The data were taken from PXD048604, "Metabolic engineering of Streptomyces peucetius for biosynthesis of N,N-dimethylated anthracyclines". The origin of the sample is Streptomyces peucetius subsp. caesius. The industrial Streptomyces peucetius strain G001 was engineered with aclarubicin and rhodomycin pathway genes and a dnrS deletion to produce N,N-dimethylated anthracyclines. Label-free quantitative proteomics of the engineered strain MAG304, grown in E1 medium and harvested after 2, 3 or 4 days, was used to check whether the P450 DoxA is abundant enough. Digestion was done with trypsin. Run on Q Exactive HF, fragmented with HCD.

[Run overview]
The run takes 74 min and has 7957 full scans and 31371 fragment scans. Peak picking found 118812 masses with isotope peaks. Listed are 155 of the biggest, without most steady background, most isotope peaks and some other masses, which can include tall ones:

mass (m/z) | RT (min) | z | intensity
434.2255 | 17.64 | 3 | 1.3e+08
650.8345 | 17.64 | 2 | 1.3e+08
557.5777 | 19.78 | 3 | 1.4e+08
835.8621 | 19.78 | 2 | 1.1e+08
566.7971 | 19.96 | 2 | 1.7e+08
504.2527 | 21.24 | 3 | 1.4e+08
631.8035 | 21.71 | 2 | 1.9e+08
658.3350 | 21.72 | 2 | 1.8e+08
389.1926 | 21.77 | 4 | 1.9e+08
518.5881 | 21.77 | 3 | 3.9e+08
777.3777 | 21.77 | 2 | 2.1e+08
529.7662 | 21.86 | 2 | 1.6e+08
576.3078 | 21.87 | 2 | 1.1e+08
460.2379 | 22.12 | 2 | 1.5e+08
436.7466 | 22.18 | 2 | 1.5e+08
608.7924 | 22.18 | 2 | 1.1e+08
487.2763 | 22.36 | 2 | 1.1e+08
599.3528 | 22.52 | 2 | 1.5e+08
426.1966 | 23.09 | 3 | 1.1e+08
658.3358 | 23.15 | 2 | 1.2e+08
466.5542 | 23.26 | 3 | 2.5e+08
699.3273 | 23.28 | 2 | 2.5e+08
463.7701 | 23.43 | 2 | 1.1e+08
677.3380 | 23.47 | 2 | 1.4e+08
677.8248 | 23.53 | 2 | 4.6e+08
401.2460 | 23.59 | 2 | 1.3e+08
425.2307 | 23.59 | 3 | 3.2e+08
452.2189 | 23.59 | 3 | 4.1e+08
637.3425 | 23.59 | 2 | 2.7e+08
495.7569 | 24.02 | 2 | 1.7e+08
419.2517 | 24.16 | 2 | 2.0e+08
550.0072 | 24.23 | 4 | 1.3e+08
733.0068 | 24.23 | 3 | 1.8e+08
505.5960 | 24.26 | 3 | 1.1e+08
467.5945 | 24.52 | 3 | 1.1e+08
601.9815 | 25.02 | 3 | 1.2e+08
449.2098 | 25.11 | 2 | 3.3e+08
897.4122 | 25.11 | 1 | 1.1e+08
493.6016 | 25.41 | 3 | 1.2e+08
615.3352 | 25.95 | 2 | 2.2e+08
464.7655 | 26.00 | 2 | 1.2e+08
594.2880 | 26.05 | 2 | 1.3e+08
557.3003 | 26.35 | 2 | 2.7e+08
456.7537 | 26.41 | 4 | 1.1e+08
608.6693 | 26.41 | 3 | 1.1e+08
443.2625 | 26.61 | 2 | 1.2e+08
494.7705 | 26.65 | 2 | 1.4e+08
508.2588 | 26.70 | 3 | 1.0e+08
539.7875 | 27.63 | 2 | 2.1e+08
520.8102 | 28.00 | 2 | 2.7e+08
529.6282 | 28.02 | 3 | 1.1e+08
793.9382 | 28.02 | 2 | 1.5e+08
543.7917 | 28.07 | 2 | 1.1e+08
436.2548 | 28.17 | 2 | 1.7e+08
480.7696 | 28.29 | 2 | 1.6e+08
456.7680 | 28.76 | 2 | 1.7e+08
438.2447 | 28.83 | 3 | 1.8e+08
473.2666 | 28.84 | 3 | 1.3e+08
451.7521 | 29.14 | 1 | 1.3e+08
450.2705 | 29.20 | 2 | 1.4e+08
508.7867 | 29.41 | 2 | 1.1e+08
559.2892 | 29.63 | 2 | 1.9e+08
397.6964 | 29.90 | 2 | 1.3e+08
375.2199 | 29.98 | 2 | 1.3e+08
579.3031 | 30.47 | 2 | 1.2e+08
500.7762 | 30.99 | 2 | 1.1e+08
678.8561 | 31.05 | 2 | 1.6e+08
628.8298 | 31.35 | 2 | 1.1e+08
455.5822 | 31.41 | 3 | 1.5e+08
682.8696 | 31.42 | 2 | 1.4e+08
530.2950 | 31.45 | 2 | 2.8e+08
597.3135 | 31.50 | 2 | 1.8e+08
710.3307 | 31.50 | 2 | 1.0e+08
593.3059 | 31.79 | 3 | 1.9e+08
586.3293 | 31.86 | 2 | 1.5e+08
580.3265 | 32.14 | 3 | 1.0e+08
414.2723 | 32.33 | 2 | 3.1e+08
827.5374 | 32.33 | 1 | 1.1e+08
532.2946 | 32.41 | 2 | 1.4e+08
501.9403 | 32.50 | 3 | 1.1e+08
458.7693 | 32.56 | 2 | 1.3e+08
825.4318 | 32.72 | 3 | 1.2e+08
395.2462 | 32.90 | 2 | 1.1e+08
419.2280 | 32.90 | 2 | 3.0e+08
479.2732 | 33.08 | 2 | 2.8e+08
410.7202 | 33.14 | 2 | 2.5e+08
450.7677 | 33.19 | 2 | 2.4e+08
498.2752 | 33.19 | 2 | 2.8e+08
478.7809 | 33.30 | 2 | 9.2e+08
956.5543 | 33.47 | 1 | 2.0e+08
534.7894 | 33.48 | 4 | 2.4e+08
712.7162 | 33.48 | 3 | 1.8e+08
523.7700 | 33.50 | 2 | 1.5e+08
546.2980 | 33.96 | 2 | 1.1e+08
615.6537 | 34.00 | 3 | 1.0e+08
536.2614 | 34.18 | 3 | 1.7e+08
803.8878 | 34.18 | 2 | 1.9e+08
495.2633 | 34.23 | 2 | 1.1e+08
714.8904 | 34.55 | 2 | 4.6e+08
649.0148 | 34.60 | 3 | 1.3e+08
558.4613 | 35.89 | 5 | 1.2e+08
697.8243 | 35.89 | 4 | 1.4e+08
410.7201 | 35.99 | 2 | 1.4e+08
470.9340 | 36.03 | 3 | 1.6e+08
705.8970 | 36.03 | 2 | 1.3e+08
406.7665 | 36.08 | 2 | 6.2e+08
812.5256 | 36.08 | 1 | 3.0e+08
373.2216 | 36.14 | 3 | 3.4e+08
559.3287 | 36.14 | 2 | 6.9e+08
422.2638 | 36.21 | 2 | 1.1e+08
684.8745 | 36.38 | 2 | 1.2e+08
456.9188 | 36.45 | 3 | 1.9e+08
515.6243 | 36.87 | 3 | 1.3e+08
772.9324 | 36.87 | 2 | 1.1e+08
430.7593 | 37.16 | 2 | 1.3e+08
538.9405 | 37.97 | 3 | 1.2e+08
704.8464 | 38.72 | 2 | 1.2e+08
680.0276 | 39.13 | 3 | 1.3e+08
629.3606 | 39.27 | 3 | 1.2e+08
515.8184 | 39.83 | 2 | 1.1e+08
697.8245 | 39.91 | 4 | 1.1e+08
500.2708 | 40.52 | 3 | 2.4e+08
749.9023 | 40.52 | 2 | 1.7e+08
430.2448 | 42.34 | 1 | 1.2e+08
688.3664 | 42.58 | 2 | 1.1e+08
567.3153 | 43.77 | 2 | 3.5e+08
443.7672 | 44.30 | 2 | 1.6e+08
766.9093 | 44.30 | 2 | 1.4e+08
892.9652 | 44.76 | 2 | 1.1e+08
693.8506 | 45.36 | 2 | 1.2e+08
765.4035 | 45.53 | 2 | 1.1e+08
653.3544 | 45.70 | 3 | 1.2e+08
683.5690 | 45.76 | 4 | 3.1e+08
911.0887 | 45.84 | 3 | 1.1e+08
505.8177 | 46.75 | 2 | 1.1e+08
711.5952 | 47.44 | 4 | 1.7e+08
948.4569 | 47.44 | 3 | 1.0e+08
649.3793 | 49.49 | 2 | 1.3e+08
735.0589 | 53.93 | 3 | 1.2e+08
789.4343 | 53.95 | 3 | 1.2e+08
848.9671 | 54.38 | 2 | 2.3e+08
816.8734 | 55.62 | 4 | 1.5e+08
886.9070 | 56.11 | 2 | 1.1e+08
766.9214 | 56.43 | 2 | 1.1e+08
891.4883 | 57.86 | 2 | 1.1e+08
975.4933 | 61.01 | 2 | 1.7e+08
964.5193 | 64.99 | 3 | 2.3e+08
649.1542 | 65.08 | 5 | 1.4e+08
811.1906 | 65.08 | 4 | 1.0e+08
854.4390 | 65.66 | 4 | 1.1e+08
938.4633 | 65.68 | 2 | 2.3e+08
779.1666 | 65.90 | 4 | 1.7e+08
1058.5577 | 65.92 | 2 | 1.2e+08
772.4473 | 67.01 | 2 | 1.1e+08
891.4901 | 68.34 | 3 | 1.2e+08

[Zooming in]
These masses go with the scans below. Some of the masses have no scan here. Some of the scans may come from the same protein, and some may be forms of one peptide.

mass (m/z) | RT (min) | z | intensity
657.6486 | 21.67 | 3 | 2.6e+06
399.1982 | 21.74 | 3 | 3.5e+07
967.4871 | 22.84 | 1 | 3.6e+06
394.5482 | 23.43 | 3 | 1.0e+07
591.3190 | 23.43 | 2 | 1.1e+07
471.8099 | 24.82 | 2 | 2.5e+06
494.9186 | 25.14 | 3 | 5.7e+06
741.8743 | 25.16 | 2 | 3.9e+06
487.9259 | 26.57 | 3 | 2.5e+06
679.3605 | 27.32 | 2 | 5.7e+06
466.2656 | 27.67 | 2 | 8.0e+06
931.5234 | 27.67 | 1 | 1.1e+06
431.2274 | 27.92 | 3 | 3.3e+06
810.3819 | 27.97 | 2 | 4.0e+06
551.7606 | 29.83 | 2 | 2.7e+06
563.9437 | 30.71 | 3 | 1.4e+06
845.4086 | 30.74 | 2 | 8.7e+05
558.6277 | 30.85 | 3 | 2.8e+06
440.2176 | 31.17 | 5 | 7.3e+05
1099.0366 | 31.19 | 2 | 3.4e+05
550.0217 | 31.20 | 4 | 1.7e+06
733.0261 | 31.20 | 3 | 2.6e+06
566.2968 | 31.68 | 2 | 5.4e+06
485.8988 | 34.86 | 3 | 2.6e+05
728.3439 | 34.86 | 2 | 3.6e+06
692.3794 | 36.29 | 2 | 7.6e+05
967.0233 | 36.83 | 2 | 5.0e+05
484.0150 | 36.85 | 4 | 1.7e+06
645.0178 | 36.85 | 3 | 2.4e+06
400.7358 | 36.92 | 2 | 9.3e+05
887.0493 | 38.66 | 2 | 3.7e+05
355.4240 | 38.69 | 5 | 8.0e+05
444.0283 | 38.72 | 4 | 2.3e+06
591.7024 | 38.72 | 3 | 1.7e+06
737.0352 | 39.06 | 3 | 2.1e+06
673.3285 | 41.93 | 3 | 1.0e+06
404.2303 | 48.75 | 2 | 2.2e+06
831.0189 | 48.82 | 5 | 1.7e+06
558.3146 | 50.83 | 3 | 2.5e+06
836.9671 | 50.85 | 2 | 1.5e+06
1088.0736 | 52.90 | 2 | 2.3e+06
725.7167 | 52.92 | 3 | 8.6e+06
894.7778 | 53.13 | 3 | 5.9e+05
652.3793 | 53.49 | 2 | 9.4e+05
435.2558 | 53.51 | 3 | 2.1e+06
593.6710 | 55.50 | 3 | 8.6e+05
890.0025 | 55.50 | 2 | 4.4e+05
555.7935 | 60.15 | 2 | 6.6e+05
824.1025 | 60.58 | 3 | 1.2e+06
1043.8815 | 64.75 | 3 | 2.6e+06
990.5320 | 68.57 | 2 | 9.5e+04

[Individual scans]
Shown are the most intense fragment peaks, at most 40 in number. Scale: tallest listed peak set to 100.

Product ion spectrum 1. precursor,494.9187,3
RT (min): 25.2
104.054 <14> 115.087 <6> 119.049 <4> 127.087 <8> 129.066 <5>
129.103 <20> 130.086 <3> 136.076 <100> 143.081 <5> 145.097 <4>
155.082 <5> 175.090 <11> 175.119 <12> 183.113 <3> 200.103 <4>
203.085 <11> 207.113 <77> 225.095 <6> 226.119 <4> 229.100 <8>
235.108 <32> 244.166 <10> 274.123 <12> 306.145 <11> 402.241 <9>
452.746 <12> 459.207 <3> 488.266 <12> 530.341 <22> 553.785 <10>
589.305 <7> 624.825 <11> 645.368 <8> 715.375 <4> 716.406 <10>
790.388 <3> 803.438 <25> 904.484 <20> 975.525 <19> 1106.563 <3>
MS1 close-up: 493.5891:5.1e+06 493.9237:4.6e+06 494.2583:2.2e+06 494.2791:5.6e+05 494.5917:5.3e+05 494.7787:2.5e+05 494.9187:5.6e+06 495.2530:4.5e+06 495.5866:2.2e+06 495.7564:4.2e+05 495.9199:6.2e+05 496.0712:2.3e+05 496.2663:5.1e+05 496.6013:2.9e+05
Fragment annotation:
- 104.05: immonium M
- 115.09: internal AA-28
- 129.07: internal GA
- 136.08: immonium Y
- 143.08: internal AA
- 175.09: internal AM-28
- 175.12: y1
- 203.09: internal AM
- 207.11: a2
- 235.11: b2
- 274.12: internal AAM
- 306.15: b3
- 452.75: y9^2+
- 488.27: y10^2+
- 530.34: y5
- 553.79: y11^2+
- 589.31: y12^2+
- 624.83: y13^2+
- 645.37: y6
- 716.41: y7
- 803.44: y8
- 904.48: y9
- 975.53: y10
- 1106.56: y11
Interpretation: AYAAMATSADKGAVR 0.99

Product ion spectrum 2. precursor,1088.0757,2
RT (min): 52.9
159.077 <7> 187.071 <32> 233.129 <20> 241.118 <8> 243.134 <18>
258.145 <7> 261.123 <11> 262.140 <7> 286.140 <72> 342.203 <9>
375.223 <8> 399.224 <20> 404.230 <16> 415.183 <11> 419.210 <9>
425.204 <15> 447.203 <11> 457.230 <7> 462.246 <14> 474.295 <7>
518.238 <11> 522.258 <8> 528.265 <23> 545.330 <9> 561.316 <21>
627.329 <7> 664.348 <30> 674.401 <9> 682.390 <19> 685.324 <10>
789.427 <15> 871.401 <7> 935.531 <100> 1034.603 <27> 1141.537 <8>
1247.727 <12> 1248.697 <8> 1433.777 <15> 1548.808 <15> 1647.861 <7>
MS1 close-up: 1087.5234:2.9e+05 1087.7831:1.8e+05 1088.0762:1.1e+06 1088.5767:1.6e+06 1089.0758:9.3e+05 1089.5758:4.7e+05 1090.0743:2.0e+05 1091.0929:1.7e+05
Fragment annotation:
- 159.08: a2
- 187.07: b2
- 258.15: a3
- 262.14: y2
- 286.14: b3
- 375.22: y3
- 399.22: internal AVVE
- 474.30: y4
- 545.33: y5
- 682.39: y6
Interpretation: DAVVEVDGENVVPAVHAVLDK 0.90

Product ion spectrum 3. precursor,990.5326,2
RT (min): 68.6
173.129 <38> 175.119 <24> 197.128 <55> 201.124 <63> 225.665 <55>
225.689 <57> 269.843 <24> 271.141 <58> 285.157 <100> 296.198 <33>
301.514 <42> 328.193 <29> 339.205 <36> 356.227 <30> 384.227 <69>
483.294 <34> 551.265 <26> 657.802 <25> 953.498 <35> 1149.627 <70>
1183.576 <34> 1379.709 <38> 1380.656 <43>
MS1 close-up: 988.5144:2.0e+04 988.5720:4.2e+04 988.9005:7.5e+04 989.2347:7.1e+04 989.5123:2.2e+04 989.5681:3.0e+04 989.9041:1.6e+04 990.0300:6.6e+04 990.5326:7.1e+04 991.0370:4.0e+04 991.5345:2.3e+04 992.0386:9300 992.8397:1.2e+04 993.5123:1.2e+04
Fragment annotation: no assignments
Interpretation: none found

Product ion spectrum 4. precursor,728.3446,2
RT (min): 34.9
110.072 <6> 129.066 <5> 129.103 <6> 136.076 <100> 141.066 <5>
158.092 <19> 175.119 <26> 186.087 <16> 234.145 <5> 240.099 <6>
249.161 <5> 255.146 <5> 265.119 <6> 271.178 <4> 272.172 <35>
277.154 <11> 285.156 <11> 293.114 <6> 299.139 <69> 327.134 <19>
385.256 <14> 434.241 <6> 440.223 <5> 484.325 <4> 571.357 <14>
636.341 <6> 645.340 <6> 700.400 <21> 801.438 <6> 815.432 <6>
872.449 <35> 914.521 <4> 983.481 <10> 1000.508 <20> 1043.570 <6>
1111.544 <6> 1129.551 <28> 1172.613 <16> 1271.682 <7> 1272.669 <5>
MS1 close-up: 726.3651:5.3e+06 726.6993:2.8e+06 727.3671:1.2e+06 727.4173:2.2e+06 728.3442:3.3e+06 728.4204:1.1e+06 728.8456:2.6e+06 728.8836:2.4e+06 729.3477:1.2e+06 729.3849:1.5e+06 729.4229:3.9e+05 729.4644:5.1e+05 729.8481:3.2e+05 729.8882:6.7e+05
Fragment annotation:
- 136.08: immonium Y
- 158.09: y1-17
- 175.12: y1
- 255.15: y2-17
- 265.12: internal YE-28
- 272.17: y2
- 293.11: internal YE
- 299.14: a2
- 327.13: b2
- 385.26: y3
- 484.33: y4
- 571.36: y5
- 700.40: y6
- 815.43: y7
- 872.45: y8
- 983.48: y9-17
- 1000.51: y9
- 1111.54: y10-18
- 1129.55: y10
Interpretation: YYEQGDESVLPR 0.99
Further peaks fit a co-eluting peptide: NAVEEIRPWQSK/2 at m/z 728.88, with b2 186.09, y2 234.15, b3 285.16, y5 645.34, y6 801.44, y7 914.52, y8 1043.57, y9 1172.61, y10 1271.68

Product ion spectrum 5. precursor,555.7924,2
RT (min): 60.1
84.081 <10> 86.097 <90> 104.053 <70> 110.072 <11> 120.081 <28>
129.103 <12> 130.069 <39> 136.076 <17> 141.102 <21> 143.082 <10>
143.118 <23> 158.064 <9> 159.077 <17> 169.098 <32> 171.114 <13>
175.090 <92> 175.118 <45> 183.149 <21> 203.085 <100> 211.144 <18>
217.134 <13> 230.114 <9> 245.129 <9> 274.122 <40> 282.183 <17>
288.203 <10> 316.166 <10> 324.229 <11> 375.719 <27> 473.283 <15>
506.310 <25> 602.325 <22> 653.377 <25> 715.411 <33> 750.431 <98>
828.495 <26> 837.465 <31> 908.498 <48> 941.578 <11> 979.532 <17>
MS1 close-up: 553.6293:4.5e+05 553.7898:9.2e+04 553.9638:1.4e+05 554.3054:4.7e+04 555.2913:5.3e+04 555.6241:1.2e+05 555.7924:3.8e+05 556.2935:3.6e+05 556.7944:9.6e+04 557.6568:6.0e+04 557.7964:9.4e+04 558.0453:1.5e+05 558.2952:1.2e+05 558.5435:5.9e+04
Fragment annotation:
- 86.10: immonium L/I
- 104.05: immonium M
- 120.08: immonium F
- 143.08: internal AA
- 159.08: internal AS
- 175.09: a2
- 175.12: y1
- 203.09: b2
- 217.13: internal PF-28
- 230.11: internal AAS
- 245.13: internal PF
- 274.12: b3
- 288.20: y2
- 316.17: internal PFA
- 375.72: y6^2+
- 506.31: y4
- 653.38: y5
- 750.43: y6
- 837.47: y7
- 908.50: y8
- 979.53: y9
Interpretation: MAASPFAFLR 0.99

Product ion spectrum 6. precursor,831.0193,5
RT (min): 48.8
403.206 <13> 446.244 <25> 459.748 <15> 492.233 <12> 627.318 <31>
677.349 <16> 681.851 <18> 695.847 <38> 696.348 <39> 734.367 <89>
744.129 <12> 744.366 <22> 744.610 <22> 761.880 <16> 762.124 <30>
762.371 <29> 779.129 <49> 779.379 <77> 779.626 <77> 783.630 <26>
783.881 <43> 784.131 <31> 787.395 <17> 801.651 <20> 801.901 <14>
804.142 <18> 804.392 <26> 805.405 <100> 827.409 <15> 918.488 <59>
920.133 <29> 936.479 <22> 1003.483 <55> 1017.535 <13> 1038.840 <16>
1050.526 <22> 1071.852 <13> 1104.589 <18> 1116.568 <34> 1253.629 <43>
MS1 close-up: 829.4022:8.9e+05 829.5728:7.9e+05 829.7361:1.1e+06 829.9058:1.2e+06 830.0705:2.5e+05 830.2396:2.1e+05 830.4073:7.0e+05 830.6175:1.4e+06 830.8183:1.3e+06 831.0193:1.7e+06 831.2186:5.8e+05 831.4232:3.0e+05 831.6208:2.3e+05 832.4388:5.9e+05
Fragment annotation:
- 403.21: y8^2+
- 459.75: y9^2+
- 492.23: y4
- 627.32: b11^2+
- 677.35: y6
- 695.85: b12^2+
- 696.35: b12^2+ 13C
- 734.37: y7
- 744.37: b13^2+
- 762.37: y16-18^2+
- 787.40: y8-18
- 805.41: y8
- 918.49: y9
- 920.13: y27^3+
- 936.48: b17^2+
- 1003.48: b9
- 1050.53: b19^2+
- 1104.59: y11
- 1116.57: b10
- 1253.63: b11
Interpretation: IRSESPAFDLHHPEIAALDQLEHDGHGASVLAGGKEESK via the M+3 peak 0.90

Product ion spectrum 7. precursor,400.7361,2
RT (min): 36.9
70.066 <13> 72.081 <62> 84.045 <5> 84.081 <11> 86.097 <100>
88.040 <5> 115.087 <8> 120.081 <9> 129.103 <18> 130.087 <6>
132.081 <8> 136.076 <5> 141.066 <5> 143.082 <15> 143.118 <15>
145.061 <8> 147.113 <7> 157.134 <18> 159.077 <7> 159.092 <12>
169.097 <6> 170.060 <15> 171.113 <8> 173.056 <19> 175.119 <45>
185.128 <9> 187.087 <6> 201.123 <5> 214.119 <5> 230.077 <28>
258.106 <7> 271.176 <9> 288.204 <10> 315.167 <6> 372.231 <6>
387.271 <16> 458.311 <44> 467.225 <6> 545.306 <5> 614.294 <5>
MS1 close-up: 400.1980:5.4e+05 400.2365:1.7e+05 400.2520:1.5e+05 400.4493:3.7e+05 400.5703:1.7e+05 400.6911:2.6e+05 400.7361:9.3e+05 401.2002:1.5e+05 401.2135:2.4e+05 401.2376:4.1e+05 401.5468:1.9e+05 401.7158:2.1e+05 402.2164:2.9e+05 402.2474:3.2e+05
Fragment annotation:
- 72.08: immonium V
- 86.10: immonium L/I
- 88.04: a1
- 143.12: internal GL-28
- 145.06: a2
- 157.13: internal LA-28
- 171.11: internal GL
- 173.06: b2
- 175.12: y1
- 185.13: internal LA
- 230.08: b3
- 271.18: y2-17
- 288.20: y2
- 387.27: y3
- 458.31: y4
Interpretation: DGGLAVLR 0.99

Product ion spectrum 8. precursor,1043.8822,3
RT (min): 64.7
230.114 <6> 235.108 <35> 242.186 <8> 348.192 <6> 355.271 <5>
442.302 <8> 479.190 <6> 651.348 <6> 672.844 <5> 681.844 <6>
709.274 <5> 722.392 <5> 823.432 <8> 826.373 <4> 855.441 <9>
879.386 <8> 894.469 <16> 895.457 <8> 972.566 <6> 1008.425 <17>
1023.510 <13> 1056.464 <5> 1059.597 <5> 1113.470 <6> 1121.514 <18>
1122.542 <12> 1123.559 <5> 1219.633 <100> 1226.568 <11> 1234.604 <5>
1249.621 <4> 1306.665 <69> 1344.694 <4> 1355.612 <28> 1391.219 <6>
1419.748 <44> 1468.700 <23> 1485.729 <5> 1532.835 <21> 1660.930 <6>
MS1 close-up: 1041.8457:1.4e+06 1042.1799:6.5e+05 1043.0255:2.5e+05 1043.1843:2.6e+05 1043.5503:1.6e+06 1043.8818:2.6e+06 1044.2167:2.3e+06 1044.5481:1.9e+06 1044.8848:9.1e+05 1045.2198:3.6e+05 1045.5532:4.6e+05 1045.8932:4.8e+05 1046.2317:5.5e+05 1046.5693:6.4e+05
Fragment annotation:
- 235.11: b2
- 242.19: internal IK
- 348.19: b3
- 355.27: internal IKI
- 442.30: internal KILS
- 479.19: internal PEHD
- 651.35: y5
- 823.43: y7
- 826.37: b7
- 855.44: b15^2+
- 894.47: y8
- 1023.51: y9
- 1056.46: b9
- 1219.63: y11
- 1226.57: b11
- 1306.67: y12
- 1355.61: b12
- 1391.22: y25^2+
- 1419.75: y13
- 1468.70: b13
- 1532.84: y14
- 1660.93: y15
Interpretation: AYLPEHDTEGLEIKILSPVEATAFSLER via the M+1 peak 0.99

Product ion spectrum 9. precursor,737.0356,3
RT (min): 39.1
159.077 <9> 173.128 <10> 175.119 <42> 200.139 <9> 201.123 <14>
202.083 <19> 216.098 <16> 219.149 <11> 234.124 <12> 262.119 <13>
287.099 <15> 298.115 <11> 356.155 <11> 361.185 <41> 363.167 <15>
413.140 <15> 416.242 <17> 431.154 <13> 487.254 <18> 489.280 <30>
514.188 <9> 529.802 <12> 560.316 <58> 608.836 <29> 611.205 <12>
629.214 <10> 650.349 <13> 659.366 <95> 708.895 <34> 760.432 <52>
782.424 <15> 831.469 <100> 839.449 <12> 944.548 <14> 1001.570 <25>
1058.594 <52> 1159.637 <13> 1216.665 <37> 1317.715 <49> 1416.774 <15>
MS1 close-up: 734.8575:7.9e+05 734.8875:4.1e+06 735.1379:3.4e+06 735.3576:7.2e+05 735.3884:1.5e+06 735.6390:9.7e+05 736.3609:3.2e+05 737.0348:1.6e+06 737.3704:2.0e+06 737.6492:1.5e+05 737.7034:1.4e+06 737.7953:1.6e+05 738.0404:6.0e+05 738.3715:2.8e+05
Fragment annotation:
- 159.08: internal TG
- 173.13: internal VT-28
- 175.12: y1
- 200.14: internal AK
- 201.12: internal VT
- 202.08: b3
- 216.10: internal TN
- 234.12: internal NF-28
- 262.12: internal NF
- 287.10: internal GGGD
- 298.12: b5-18
- 361.19: y3
- 363.17: internal TNF
- 413.14: b6-18
- 416.24: y8^2+
- 431.15: b6
- 489.28: y4
- 514.19: b7-18
- 529.80: y11^2+
- 560.32: y5
- 608.84: y13^2+
- 629.21: b8-17
- 650.35: y14-18^2+
- 659.37: y14^2+
- 708.90: y15^2+
- 760.43: y7
- 782.42: y16^2+
- 831.47: y8
- 839.45: y17^2+
- 944.55: y9
- 1001.57: y10
- 1058.59: y11
- 1159.64: y12
- 1216.67: y13
- 1317.72: y14
- 1416.77: y15
Interpretation: SGGGGDTNFVTGTGGIATVAKGER 0.99

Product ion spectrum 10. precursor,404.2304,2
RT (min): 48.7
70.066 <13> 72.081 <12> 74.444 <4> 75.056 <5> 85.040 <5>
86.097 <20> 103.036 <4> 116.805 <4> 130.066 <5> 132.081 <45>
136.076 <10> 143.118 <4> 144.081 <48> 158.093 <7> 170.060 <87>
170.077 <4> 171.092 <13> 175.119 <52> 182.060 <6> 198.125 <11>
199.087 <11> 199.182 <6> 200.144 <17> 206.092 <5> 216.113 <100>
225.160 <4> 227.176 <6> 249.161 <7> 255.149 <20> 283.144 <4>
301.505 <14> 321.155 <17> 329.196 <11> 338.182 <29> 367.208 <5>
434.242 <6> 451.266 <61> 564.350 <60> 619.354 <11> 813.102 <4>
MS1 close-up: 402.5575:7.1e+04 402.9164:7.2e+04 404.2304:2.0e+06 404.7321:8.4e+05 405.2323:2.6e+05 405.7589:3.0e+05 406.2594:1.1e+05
Fragment annotation: no assignments
Interpretation: none found

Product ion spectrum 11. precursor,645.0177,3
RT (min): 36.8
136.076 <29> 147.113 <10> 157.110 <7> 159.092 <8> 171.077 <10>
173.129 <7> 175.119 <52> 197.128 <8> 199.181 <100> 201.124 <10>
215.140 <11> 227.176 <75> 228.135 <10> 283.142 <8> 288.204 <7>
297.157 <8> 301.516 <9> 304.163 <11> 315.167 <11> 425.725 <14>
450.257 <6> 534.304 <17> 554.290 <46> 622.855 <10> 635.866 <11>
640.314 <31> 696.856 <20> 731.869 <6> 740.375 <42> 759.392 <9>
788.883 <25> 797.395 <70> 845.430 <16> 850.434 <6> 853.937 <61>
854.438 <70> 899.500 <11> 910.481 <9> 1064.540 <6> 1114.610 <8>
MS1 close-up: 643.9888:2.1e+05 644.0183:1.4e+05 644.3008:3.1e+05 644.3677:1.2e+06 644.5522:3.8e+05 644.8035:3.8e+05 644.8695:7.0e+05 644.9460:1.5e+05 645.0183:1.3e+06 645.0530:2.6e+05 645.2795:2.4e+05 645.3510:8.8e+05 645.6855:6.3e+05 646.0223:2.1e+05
Fragment annotation:
- 136.08: immonium Y
- 157.11: y1-18
- 173.13: internal SL-28
- 175.12: y1
- 197.13: internal PV
- 199.18: a2
- 201.12: internal SL
- 227.18: b2
- 228.14: internal LN
- 297.16: internal LNS-18
- 315.17: internal LNS
- 425.73: y6^2+
- 534.30: y4
- 554.29: y8^2+
- 640.31: y10^2+
- 696.86: y11^2+
- 740.38: y12^2+
- 788.88: y13-17^2+
- 797.40: y13^2+
- 845.43: y14-17^2+
- 850.43: y6
- 853.94: y14^2+
- 854.44: y14^2+ 13C
- 910.48: y15^2+
Interpretation: ILLNSLGDKEC[Carbamidomethyl]RPVYR 0.99

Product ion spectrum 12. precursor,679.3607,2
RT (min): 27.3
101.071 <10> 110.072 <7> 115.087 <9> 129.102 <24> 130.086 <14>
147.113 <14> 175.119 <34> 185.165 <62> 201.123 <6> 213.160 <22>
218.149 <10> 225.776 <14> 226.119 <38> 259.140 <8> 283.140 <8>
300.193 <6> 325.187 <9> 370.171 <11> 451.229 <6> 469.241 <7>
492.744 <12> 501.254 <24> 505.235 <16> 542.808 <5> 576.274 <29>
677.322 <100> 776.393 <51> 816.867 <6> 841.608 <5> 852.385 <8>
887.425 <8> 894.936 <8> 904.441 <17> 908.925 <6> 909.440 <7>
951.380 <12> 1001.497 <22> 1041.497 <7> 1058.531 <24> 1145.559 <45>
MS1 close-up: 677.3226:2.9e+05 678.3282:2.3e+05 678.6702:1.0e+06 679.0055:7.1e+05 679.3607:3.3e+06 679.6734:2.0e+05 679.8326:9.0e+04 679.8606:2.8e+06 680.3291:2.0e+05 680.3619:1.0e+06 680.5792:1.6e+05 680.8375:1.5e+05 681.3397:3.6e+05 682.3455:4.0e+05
Fragment annotation:
- 101.07: immonium Q
- 175.12: y1
- 185.17: a2
- 201.12: internal LS
- 213.16: b2
- 226.12: internal PQ
- 283.14: internal GPQ
- 300.19: b3
- 325.19: internal PQV
- 370.17: internal SGPQ
- 492.74: y9-17^2+
- 501.25: y9^2+
- 505.24: y4
- 576.27: y5
- 677.32: y6
- 776.39: y7
- 887.43: y8-17
- 904.44: y8
- 1001.50: y9
- 1041.50: y10-17
- 1058.53: y10
- 1145.56: y11
Interpretation: VLSGPQVTATNDR 0.99

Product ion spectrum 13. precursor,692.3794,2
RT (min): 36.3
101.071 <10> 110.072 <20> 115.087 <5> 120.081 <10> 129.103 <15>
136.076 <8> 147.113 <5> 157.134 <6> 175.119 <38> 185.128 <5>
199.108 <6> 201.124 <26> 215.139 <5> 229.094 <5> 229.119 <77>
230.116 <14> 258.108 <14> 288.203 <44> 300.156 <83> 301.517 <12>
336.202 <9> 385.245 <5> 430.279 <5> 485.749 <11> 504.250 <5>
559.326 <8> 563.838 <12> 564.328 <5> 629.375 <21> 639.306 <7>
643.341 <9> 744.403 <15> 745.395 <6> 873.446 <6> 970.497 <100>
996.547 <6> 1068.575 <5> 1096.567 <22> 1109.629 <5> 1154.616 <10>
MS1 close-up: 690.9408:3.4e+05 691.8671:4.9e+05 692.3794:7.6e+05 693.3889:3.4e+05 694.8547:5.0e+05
Fragment annotation: no assignments
Interpretation: unknown

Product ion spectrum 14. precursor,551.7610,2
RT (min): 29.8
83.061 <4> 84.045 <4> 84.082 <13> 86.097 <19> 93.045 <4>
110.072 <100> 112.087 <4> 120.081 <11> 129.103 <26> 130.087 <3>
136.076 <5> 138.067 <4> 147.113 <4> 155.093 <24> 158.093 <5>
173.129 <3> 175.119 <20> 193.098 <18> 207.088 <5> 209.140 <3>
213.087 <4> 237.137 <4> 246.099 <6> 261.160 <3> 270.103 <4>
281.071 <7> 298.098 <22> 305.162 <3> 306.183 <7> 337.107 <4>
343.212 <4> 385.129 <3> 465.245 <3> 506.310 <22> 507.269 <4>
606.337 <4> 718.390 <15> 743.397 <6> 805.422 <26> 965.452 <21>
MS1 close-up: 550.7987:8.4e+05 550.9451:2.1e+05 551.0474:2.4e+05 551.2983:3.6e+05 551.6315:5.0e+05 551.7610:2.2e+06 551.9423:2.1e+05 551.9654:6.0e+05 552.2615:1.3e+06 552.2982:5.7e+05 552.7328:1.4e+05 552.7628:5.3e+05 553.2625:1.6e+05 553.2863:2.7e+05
Fragment annotation:
- 86.10: immonium L/I
- 110.07: immonium H
- 112.09: immonium R-17
- 120.08: immonium F
- 158.09: y1-17
- 175.12: y1
- 213.09: internal PD
- 270.10: a2
- 298.10: b2
- 305.16: y2-17
- 385.13: b3
- 506.31: y4
- 718.39: y6
- 805.42: y7
- 965.45: y8
Interpretation: HC[Carbamidomethyl]SPDLAFR 0.99

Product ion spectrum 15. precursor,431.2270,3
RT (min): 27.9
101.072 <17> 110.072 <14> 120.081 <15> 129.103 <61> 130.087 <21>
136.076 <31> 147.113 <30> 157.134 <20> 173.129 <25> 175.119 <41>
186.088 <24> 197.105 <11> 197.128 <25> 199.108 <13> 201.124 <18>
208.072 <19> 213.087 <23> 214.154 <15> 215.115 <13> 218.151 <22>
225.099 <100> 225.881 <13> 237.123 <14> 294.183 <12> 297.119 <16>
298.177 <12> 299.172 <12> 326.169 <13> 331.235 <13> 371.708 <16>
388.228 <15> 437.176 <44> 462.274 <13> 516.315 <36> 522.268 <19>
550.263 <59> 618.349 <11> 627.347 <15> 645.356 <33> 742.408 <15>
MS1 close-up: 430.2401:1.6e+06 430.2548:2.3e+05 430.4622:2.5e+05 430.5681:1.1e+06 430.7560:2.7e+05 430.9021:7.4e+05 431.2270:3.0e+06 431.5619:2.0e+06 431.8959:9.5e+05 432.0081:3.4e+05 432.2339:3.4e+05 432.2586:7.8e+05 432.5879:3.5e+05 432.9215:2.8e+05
Fragment annotation:
- 101.07: immonium Q
- 110.07: immonium H
- 129.10: y1-18
- 130.09: y1-17
- 147.11: y1
- 186.09: internal GQ
- 197.11: a2
- 201.12: y2-17
- 213.09: internal PD
- 218.15: y2
- 225.10: b2
- 299.17: internal GQL
- 326.17: internal PDL
- 331.24: y3
- 371.71: y7^2+
- 437.18: b4
- 516.32: y5
- 522.27: a5
- 550.26: b5
- 627.35: y6-18
- 645.36: y6
- 742.41: y7
Interpretation: SHPDLPEGQLAK 0.99

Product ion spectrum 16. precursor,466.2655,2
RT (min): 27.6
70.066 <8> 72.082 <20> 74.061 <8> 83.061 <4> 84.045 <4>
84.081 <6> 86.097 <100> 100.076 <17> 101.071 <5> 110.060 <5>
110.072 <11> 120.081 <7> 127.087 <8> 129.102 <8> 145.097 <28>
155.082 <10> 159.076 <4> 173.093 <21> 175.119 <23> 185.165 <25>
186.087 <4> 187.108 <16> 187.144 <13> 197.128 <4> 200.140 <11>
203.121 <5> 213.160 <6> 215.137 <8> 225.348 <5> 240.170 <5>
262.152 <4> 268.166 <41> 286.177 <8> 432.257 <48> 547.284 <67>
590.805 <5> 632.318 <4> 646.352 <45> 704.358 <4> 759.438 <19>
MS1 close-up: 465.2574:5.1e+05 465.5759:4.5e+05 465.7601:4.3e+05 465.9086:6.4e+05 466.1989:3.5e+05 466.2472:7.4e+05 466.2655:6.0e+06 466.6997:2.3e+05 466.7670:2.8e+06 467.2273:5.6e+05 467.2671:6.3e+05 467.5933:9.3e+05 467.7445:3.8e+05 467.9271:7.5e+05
Fragment annotation:
- 72.08: immonium V
- 74.06: immonium T
- 86.10: immonium L/I
- 145.10: a2
- 155.08: b2-18
- 159.08: internal GT
- 173.09: b2
- 175.12: y1
- 185.17: internal LV-28
- 213.16: internal LV
- 268.17: b3-18
- 286.18: b3
- 432.26: y4
- 547.28: y5
- 646.35: y6
- 759.44: y7
Interpretation: ATLVDGTVR 0.99

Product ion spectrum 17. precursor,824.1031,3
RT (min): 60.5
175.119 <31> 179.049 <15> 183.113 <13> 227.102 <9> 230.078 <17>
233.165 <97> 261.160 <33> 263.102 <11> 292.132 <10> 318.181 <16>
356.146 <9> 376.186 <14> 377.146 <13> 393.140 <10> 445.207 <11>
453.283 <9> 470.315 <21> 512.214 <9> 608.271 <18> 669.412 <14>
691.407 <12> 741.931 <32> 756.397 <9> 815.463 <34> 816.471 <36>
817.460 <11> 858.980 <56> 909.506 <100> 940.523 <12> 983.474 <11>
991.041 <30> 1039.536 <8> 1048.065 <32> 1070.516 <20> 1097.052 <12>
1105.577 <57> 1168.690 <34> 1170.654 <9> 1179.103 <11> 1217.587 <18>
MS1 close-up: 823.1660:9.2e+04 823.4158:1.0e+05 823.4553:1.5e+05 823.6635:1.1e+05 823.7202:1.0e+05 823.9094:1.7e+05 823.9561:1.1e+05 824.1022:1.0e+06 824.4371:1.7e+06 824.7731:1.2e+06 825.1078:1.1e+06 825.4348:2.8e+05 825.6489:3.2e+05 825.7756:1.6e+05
Fragment annotation:
- 175.12: y1
- 230.08: internal DN
- 233.17: a2
- 261.16: b2
- 263.10: internal FD
- 376.19: b3
- 377.15: internal FDN
- 393.14: internal DNY
- 453.28: y4-17
- 470.32: y4
- 669.41: y6
- 691.41: y13^2+
- 741.93: y14^2+
- 815.46: y15^2+
- 816.47: y7
- 858.98: y16^2+
- 909.51: y17^2+
- 991.04: y18^2+
- 1039.54: y19-17^2+
- 1048.07: y19^2+
- 1097.05: y20-17^2+
- 1105.58: y20^2+
- 1168.69: y11
- 1179.10: y21^2+
Interpretation: LFDNYTSFTGRPAALFAQPVVR 0.99

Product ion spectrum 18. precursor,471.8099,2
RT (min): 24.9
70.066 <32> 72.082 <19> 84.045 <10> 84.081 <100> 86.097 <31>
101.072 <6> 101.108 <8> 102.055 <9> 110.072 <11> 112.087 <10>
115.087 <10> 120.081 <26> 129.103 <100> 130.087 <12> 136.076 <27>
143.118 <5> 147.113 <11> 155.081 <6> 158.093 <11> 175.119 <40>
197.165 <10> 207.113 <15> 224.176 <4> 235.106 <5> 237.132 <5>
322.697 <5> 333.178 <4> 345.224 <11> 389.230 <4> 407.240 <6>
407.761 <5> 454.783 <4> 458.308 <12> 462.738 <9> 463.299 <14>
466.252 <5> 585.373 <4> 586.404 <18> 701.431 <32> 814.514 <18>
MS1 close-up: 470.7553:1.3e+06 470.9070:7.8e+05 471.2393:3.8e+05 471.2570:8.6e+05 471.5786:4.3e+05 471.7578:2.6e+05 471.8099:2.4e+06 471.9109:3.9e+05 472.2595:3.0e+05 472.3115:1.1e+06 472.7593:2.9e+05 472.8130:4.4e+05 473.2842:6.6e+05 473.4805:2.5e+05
Fragment annotation:
- 84.08: immonium K-17
- 86.10: immonium L/I
- 101.11: a1
- 112.09: immonium R-17
- 158.09: y1-17
- 175.12: y1
- 224.18: b2-18
- 345.22: y3
- 407.76: y7^2+
- 458.31: y4
- 463.30: prec-17^2+
- 586.40: y5
- 701.43: y6
- 814.51: y7
Interpretation: KLDKLGLR 0.99

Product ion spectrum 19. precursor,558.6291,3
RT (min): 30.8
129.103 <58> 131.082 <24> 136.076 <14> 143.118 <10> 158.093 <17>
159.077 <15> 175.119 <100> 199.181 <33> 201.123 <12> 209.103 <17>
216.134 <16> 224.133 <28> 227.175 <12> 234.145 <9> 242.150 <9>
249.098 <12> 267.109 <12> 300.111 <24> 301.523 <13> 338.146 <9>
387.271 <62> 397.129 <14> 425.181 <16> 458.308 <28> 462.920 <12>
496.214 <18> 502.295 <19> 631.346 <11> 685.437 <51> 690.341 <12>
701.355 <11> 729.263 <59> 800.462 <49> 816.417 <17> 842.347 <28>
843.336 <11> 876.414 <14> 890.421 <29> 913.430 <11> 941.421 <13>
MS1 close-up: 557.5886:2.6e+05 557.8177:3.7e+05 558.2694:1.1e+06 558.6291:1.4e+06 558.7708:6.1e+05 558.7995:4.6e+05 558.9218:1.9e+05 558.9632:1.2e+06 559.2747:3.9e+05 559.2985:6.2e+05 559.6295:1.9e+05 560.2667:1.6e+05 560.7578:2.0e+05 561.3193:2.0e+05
Against scan 7, the neutral mass is about 873.41 Da heavier. The peaks in common include that scan's y1, y3 and y4.
Fragment annotation:
- 131.08: a2
- 136.08: immonium Y
- 158.09: y1-17
- 159.08: b2
- 175.12: y1
- 209.10: internal HA
- 216.13: internal SK
- 242.15: internal GLA
- 249.10: internal EH-18
- 267.11: internal EH
- 338.15: internal AEH
- 387.27: y3
- 425.18: b4
- 458.31: y4
- 462.92: y13^3+
- 496.21: b5
- 685.44: y7
- 800.46: y8
Interpretation: SAEHAYSKDGGLAVLR 0.99

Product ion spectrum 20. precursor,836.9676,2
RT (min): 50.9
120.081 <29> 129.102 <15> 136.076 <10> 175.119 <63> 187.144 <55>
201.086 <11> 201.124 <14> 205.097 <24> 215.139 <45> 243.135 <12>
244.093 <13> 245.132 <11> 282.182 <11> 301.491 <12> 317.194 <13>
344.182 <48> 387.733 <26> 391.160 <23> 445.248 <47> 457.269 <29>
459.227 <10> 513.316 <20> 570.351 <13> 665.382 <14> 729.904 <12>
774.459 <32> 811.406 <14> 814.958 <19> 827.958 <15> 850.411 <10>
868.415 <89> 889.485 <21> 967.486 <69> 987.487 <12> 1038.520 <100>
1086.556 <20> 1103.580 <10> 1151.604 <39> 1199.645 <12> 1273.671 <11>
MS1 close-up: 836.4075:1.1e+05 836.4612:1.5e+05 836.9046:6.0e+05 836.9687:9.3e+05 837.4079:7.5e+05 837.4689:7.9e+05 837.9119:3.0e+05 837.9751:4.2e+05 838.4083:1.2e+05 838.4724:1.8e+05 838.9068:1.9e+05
Fragment annotation:
- 175.12: y1
- 187.14: a2
- 215.14: b2
- 243.14: internal IE
- 344.18: b3
- 387.73: y7^2+
- 445.25: y8^2+
- 457.27: b4
- 570.35: b5
- 665.38: y12^2+
- 729.90: y13^2+
- 774.46: y7
- 827.96: prec-18^2+
- 889.49: y8
- 987.49: y9-17
- 1086.56: y10-17
- 1103.58: y10
- 1199.65: y11-17
Interpretation: TIELLVDDATLASRR 0.99
Further peaks fit a co-eluting peptide: FGADMLAVGTTYEAAR/2 at m/z 836.91, with b2 205.10, y3 317.19, b4 391.16, y8 868.42, y9 967.49, y10 1038.52, y11 1151.60

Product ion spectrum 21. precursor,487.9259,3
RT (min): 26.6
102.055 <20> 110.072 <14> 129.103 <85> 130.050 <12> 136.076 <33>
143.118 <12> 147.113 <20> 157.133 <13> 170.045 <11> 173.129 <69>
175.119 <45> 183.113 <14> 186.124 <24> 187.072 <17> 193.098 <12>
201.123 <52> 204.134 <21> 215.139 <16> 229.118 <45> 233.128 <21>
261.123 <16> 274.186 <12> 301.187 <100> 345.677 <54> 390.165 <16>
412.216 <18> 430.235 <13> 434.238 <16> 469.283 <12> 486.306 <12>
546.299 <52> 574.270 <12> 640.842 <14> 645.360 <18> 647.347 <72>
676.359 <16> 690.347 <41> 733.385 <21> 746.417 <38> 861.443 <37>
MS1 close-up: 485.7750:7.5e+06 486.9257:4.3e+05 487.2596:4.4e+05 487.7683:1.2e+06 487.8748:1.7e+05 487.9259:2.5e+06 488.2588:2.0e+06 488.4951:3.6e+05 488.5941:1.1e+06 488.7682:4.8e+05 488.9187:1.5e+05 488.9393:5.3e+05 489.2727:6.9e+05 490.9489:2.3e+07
Fragment annotation:
- 102.06: immonium E
- 129.10: y1-18
- 136.08: immonium Y
- 147.11: y1
- 186.12: b2
- 204.13: y2
- 301.19: y3
- 345.68: y6^2+
- 390.17: internal EPY
- 412.22: y4-18
- 430.24: y4
- 690.35: y6
Interpretation: GKTVTVGEPYEPGK 0.90

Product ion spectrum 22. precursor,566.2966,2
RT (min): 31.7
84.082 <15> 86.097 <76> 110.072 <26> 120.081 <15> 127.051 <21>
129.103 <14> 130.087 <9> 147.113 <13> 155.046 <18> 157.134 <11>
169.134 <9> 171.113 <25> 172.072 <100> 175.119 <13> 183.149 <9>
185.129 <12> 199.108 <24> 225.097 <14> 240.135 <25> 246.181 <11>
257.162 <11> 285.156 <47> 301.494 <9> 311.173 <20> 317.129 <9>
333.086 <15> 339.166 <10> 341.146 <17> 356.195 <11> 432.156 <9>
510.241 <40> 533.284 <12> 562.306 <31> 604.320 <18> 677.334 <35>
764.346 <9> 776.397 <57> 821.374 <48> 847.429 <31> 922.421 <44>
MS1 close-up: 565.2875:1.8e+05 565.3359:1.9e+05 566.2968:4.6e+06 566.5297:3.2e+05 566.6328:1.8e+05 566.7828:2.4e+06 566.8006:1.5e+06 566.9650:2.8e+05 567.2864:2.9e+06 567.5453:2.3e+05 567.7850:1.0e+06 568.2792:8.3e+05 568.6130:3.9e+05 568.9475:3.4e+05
Fragment annotation:
- 84.08: immonium K-17
- 86.10: immonium L/I
- 129.10: y1-18
- 130.09: y1-17
- 147.11: y1
- 155.05: b2-17
- 157.13: internal LA-28
- 171.11: internal AV
- 172.07: b2
- 185.13: internal LA
- 246.18: y2
- 257.16: a3
- 285.16: b3
- 317.13: internal GC[Carbamidomethyl]V
- 333.09: internal DGC[Carbamidomethyl]
- 339.17: y6^2+
- 356.20: b4
- 432.16: internal VDGC[Carbamidomethyl]
- 562.31: y5
- 677.33: y6
- 776.40: y7
- 847.43: y8
Interpretation: GNLAVDGC[Carbamidomethyl]VVK 0.99
Further peaks fit a co-eluting peptide: IPTGC[Carbamidomethyl]AFNPR/2 at m/z 566.78, with y1 175.12, y4 533.28, y5 604.32, y6 764.35, y7 821.37, y8 922.42

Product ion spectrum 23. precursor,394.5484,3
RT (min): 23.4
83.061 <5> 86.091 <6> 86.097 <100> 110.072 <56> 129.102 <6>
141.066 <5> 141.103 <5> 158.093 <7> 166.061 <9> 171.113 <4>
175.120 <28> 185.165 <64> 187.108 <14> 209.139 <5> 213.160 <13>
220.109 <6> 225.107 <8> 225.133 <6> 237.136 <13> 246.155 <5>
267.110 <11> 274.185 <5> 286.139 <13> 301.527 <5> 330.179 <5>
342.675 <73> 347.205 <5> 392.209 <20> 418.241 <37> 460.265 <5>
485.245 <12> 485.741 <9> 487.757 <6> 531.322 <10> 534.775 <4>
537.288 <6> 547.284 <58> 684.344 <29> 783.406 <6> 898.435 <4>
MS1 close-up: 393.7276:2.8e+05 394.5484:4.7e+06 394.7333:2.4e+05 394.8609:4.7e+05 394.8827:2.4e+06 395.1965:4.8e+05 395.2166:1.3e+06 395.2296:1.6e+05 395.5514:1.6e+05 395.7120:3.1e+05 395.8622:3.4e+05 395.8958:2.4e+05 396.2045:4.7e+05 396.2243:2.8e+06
Fragment annotation:
- 86.10: immonium L/I
- 110.07: immonium H
- 158.09: y1-17
- 171.11: internal VA
- 175.12: y1
- 185.17: a2
- 209.14: internal VH-28
- 213.16: b2
- 237.14: internal VH
- 246.16: y2
- 267.11: internal HE
- 286.14: internal VAD
- 330.18: y3-17
- 342.68: y6^2+
- 347.21: y3
- 392.21: y7^2+
- 418.24: y4
- 485.25: y9^2+
- 534.78: y10^2+
- 547.28: y5
- 684.34: y6
- 783.41: y7
- 898.44: y8
Interpretation: LVADVHEATAR 0.99

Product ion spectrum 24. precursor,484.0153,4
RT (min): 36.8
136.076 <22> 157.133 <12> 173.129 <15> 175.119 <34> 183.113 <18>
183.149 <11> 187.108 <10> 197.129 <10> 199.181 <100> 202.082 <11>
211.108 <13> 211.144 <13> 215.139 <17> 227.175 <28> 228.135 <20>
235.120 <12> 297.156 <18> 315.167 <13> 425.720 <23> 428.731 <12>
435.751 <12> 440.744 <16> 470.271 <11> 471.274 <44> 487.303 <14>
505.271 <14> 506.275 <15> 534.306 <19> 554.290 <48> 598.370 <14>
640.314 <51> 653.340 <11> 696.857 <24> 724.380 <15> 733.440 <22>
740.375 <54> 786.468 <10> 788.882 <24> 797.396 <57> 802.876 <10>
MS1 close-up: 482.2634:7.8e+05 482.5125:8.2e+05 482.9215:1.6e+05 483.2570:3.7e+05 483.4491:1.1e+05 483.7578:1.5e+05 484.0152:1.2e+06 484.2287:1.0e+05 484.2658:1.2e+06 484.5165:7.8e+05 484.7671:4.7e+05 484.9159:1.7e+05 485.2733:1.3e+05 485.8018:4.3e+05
Same neutral mass as scan 11, at another charge and at about the same time. Shared peaks include scan 11's y1, y4, y6^2+, y8^2+, y10^2+, y11^2+, y12^2+ and y13^2+.
Fragment annotation:
- 136.08: immonium Y
- 175.12: y1
- 197.13: internal PV
- 199.18: a2
- 202.08: internal NS
- 227.18: b2
- 228.14: internal LN
- 297.16: internal LNS-18
- 315.17: internal LNS
- 425.72: y6^2+
- 534.31: y4
- 554.29: y8^2+
- 640.31: y10^2+
- 696.86: y11^2+
- 740.38: y12^2+
- 788.88: y13-17^2+
- 797.40: y13^2+
Interpretation: ILLNSLGDKEC[Carbamidomethyl]RPVYR 0.99

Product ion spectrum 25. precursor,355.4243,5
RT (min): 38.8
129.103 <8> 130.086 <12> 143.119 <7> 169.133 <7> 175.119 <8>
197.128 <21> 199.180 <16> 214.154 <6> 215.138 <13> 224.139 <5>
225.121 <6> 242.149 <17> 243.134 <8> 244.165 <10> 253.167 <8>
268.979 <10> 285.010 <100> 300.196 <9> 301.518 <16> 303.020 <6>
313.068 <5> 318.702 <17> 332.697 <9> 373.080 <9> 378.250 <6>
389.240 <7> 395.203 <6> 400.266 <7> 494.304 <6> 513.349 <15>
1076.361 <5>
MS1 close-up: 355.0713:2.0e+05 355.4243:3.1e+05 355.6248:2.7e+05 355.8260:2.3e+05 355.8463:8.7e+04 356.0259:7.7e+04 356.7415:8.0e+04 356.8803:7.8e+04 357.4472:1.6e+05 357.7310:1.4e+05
Fragment annotation:
- 129.10: y1-18
- 130.09: y1-17
- 244.17: y2
- 332.70: b5^2+
- 389.24: b6^2+
- 400.27: y3
- 513.35: y4
Interpretation: KRHEILQLELLRPK 0.90

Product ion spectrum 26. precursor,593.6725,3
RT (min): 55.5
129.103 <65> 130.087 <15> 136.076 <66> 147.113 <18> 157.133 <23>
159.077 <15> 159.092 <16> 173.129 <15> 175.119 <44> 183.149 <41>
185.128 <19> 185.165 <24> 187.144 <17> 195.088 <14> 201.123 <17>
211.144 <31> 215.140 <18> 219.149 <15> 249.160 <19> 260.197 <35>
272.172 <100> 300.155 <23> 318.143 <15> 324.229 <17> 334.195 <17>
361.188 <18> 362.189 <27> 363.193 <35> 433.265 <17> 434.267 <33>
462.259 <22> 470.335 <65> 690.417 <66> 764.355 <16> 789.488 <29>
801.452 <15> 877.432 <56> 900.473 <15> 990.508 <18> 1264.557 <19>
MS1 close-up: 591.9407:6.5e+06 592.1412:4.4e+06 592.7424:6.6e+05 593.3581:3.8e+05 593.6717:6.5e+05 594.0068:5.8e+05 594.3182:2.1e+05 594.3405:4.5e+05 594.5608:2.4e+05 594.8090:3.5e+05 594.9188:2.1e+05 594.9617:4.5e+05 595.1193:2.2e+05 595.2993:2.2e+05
Fragment annotation:
- 129.10: y1-18
- 130.09: y1-17
- 136.08: immonium Y
- 147.11: y1
- 159.09: immonium W
- 187.14: y3^2+
- 215.14: b2
- 260.20: y2
- 318.14: internal GYP
- 324.23: internal PIL
- 470.34: y4
- 690.42: y6
- 789.49: y7
- 877.43: b8
- 990.51: b9
Interpretation: ITWHGPGQLVGYPILK 0.99

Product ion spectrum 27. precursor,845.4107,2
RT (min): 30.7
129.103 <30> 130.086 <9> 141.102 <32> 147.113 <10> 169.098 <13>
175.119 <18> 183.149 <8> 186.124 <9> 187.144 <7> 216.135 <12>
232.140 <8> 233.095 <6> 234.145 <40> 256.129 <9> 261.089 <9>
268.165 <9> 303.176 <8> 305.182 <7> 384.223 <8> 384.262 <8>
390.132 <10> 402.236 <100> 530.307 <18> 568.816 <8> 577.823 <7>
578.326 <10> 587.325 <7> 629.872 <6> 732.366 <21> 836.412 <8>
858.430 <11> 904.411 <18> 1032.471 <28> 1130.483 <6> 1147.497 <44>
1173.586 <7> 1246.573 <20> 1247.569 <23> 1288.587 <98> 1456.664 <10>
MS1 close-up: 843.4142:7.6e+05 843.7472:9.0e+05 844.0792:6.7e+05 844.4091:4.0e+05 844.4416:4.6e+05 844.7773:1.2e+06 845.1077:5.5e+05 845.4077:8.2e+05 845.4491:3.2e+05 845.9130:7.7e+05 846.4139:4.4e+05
Fragment annotation:
- 129.10: y1-18
- 130.09: y1-17
- 141.10: internal PA-28
- 147.11: y1
- 169.10: internal PA
- 216.14: y2-18
- 233.10: a2
- 234.15: y2
- 256.13: internal PAS
- 261.09: b2
- 305.18: y3
- 384.22: y4-18
- 390.13: b3
- 402.24: y4
- 836.41: prec-18^2+
- 1288.59: b11
- 1456.66: b13
Interpretation: MEELALRNESDPASK 0.90

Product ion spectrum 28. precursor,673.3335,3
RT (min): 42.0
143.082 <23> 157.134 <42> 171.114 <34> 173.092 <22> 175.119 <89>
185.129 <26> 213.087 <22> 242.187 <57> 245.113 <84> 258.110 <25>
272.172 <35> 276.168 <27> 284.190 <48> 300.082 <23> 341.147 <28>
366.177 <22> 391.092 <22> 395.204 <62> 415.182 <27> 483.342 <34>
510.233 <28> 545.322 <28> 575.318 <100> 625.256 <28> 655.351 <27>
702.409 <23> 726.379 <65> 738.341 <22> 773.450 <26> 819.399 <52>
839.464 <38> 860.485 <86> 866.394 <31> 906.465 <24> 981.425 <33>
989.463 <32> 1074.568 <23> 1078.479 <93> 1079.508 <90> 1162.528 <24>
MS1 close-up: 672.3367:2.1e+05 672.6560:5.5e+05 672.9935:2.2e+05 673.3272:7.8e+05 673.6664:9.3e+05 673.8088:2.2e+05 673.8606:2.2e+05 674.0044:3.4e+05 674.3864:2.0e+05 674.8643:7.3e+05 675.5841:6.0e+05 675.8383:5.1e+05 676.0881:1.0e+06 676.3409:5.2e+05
Fragment annotation:
- 175.12: y1
- 341.15: internal PDQ
- 395.20: y3
- 510.23: y4
- 625.26: y5
- 655.35: b7
- 726.38: b8
- 738.34: y6
- 839.46: b9
- 866.39: y7
- 981.43: y8
- 1078.48: y9
Interpretation: KGSVDPAALTPDQLDDYGR 0.99

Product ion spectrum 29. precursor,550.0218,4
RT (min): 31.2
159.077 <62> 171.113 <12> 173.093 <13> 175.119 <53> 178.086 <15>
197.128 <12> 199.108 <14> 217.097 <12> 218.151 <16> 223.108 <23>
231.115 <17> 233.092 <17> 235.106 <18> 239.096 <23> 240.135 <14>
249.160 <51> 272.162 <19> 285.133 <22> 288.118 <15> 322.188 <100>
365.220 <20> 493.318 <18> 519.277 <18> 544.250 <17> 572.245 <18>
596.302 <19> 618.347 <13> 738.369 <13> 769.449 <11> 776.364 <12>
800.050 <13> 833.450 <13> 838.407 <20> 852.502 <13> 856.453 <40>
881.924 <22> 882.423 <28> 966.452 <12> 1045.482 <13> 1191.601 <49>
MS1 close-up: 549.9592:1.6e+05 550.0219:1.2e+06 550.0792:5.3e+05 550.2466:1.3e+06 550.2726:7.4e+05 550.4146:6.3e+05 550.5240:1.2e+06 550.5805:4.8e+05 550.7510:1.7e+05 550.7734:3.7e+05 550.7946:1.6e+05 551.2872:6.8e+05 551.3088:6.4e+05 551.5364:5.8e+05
Fragment annotation:
- 159.08: b2
- 218.15: y2
- 272.16: b3
- 288.12: internal SAE
- 365.22: y3
- 493.32: y4
- 596.30: y10^2+
- 738.37: y12^2+
- 838.41: y14^2+
- 881.92: y15^2+
- 882.42: y15^2+ 13C
- 966.45: y8
- 1191.60: y10
Interpretation: SALYSAEFHPKENDDKFAK 0.99

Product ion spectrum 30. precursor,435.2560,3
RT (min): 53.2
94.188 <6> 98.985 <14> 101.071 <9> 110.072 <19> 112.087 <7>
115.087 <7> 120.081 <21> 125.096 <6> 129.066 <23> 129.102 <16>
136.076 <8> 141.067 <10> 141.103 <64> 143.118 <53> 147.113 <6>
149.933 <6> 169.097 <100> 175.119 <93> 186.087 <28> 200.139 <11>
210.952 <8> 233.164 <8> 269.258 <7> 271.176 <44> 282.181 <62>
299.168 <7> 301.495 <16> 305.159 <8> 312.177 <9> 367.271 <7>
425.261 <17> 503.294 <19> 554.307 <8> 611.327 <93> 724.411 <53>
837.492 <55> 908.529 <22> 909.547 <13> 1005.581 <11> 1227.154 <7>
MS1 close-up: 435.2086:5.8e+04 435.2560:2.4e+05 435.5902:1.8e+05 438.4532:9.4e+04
Fragment annotation:
- 101.07: a2
- 110.07: immonium H
- 112.09: immonium R-17
- 129.07: b2
- 141.10: internal PA-28
- 169.10: internal PA
- 175.12: y1
- 186.09: b3
- 271.18: a4
- 282.18: internal IPA
- 299.17: b4
- 312.18: y2
- 425.26: y3
- 503.29: y9^2+
- 554.31: y4
- 611.33: y5
- 724.41: y6
- 837.49: y7
- 908.53: y8
- 1005.58: y9
Interpretation: AGGIPALLGELHR 0.99

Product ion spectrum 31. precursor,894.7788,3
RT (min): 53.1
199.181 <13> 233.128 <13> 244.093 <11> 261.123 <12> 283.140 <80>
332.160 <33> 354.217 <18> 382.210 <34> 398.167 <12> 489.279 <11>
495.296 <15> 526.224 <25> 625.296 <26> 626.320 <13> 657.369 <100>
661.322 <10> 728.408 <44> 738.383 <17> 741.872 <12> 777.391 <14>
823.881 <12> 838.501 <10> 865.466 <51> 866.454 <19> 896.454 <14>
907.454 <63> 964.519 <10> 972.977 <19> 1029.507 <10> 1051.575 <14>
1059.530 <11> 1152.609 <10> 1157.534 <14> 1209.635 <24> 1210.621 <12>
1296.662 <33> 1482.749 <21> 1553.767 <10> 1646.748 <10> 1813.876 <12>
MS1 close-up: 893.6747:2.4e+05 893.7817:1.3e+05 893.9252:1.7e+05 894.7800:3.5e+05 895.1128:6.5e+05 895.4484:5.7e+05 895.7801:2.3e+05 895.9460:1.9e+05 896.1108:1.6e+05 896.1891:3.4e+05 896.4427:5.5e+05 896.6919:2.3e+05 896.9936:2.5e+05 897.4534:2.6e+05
Fragment annotation:
- 233.13: internal PY-28
- 244.09: b3
- 261.12: internal PY
- 283.14: internal PGQ
- 332.16: internal PYA
- 382.21: internal PGQV
- 398.17: b5
- 495.30: internal PGQVL
- 526.22: b6
- 625.30: b7
- 657.37: y7
- 728.41: y8
- 738.38: b8
- 741.87: y15^2+
- 777.39: y16^2+
- 865.47: y9
- 907.45: y18^2+
- 964.52: y10
- 972.98: y19^2+
- 1029.51: y20^2+
- 1051.58: y11
- 1152.61: y12
- 1209.64: y13
- 1296.66: y14
- 1482.75: y15
- 1553.77: y16
- 1813.88: y18
Interpretation: AGDPGQVLMPYAWSGTSVHAPGAGTVR 0.98

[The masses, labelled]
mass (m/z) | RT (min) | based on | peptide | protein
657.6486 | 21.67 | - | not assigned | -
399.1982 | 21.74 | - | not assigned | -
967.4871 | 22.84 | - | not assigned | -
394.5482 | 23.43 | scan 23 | LVADVHEATAR | -
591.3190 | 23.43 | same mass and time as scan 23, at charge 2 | LVADVHEATAR | -
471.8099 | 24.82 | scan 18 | KLDKLGLR | -
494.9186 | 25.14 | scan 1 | AYAAMATSADKGAVR | ilvD
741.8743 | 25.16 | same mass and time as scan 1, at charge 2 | AYAAMATSADKGAVR | ilvD
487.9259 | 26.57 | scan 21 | GKTVTVGEPYEPGK | -
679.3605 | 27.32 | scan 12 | VLSGPQVTATNDR | -
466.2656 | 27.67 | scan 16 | ATLVDGTVR | ilvD
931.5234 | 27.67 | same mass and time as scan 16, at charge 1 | ATLVDGTVR | ilvD
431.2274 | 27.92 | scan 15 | SHPDLPEGQLAK | -
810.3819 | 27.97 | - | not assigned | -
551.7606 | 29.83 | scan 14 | HC[Carbamidomethyl]SPDLAFR | -
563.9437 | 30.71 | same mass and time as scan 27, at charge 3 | MEELALRNESDPASK | -
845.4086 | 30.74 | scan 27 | MEELALRNESDPASK | -
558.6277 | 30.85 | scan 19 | SAEHAYSKDGGLAVLR | ilvD
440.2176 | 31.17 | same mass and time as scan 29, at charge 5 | SALYSAEFHPKENDDKFAK | -
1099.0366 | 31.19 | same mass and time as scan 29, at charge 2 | SALYSAEFHPKENDDKFAK | -
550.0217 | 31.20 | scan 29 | SALYSAEFHPKENDDKFAK | -
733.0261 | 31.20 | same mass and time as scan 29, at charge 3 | SALYSAEFHPKENDDKFAK | -
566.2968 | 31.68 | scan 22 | GNLAVDGC[Carbamidomethyl]VVK | ilvD
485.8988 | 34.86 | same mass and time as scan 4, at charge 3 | YYEQGDESVLPR | ilvD
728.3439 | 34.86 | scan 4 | YYEQGDESVLPR | ilvD
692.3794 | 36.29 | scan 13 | not assigned | -
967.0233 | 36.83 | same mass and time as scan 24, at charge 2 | ILLNSLGDKEC[Carbamidomethyl]RPVYR | -
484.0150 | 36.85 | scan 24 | ILLNSLGDKEC[Carbamidomethyl]RPVYR | -
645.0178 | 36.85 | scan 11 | ILLNSLGDKEC[Carbamidomethyl]RPVYR | -
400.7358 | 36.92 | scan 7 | DGGLAVLR | ilvD
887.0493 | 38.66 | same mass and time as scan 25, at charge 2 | KRHEILQLELLRPK | -
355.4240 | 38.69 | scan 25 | KRHEILQLELLRPK | -
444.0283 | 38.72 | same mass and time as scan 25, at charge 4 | KRHEILQLELLRPK | -
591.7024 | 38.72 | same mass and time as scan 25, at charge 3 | KRHEILQLELLRPK | -
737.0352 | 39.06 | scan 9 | SGGGGDTNFVTGTGGIATVAKGER | -
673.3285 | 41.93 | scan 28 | KGSVDPAALTPDQLDDYGR | DUF2252 domain-containing protein (A0ABY6IHV1)
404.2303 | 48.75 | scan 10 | not assigned | -
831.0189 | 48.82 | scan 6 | IRSESPAFDLHHPEIAALDQLEHDGHGASVLAGGKEESK via the M+3 peak | -
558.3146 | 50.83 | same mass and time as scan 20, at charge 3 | TIELLVDDATLASRR | ilvD
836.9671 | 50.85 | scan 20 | TIELLVDDATLASRR | ilvD
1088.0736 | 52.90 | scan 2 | DAVVEVDGENVVPAVHAVLDK | -
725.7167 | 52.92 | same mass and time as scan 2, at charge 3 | DAVVEVDGENVVPAVHAVLDK | -
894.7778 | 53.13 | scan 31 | AGDPGQVLMPYAWSGTSVHAPGAGTVR | -
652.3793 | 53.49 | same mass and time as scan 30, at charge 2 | AGGIPALLGELHR | ilvD
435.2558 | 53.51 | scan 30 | AGGIPALLGELHR | ilvD
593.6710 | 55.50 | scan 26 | ITWHGPGQLVGYPILK | lipB
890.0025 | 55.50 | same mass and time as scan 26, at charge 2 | ITWHGPGQLVGYPILK | lipB
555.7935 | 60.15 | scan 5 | MAASPFAFLR | DUF2252 domain-containing protein (A0ABY6IHV1)
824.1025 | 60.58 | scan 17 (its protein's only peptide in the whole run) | LFDNYTSFTGRPAALFAQPVVR | Amino acid deaminase/aldolase (A0ABY6I2H6) (rests on one peptide)
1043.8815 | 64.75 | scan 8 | AYLPEHDTEGLEIKILSPVEATAFSLER via the M+1 peak | -
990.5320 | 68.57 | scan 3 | not assigned | -

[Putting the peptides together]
- Scans 1, 4, 7, 16, 19, 20, 22 and 30: 8 peptides of Dihydroxy-acid dehydratase (ilvD, A0ABY6I9G1). These scans cover residues 154-162, 248-259, 334-346, 417-443, 561-575 and 597-611 of its 617 residues.
- Scans 5 and 28: 2 peptides of DUF2252 domain-containing protein (OGH68_18800, A0ABY6IHV1). These scans cover residues 97-106 and 412-430 of its 496 residues.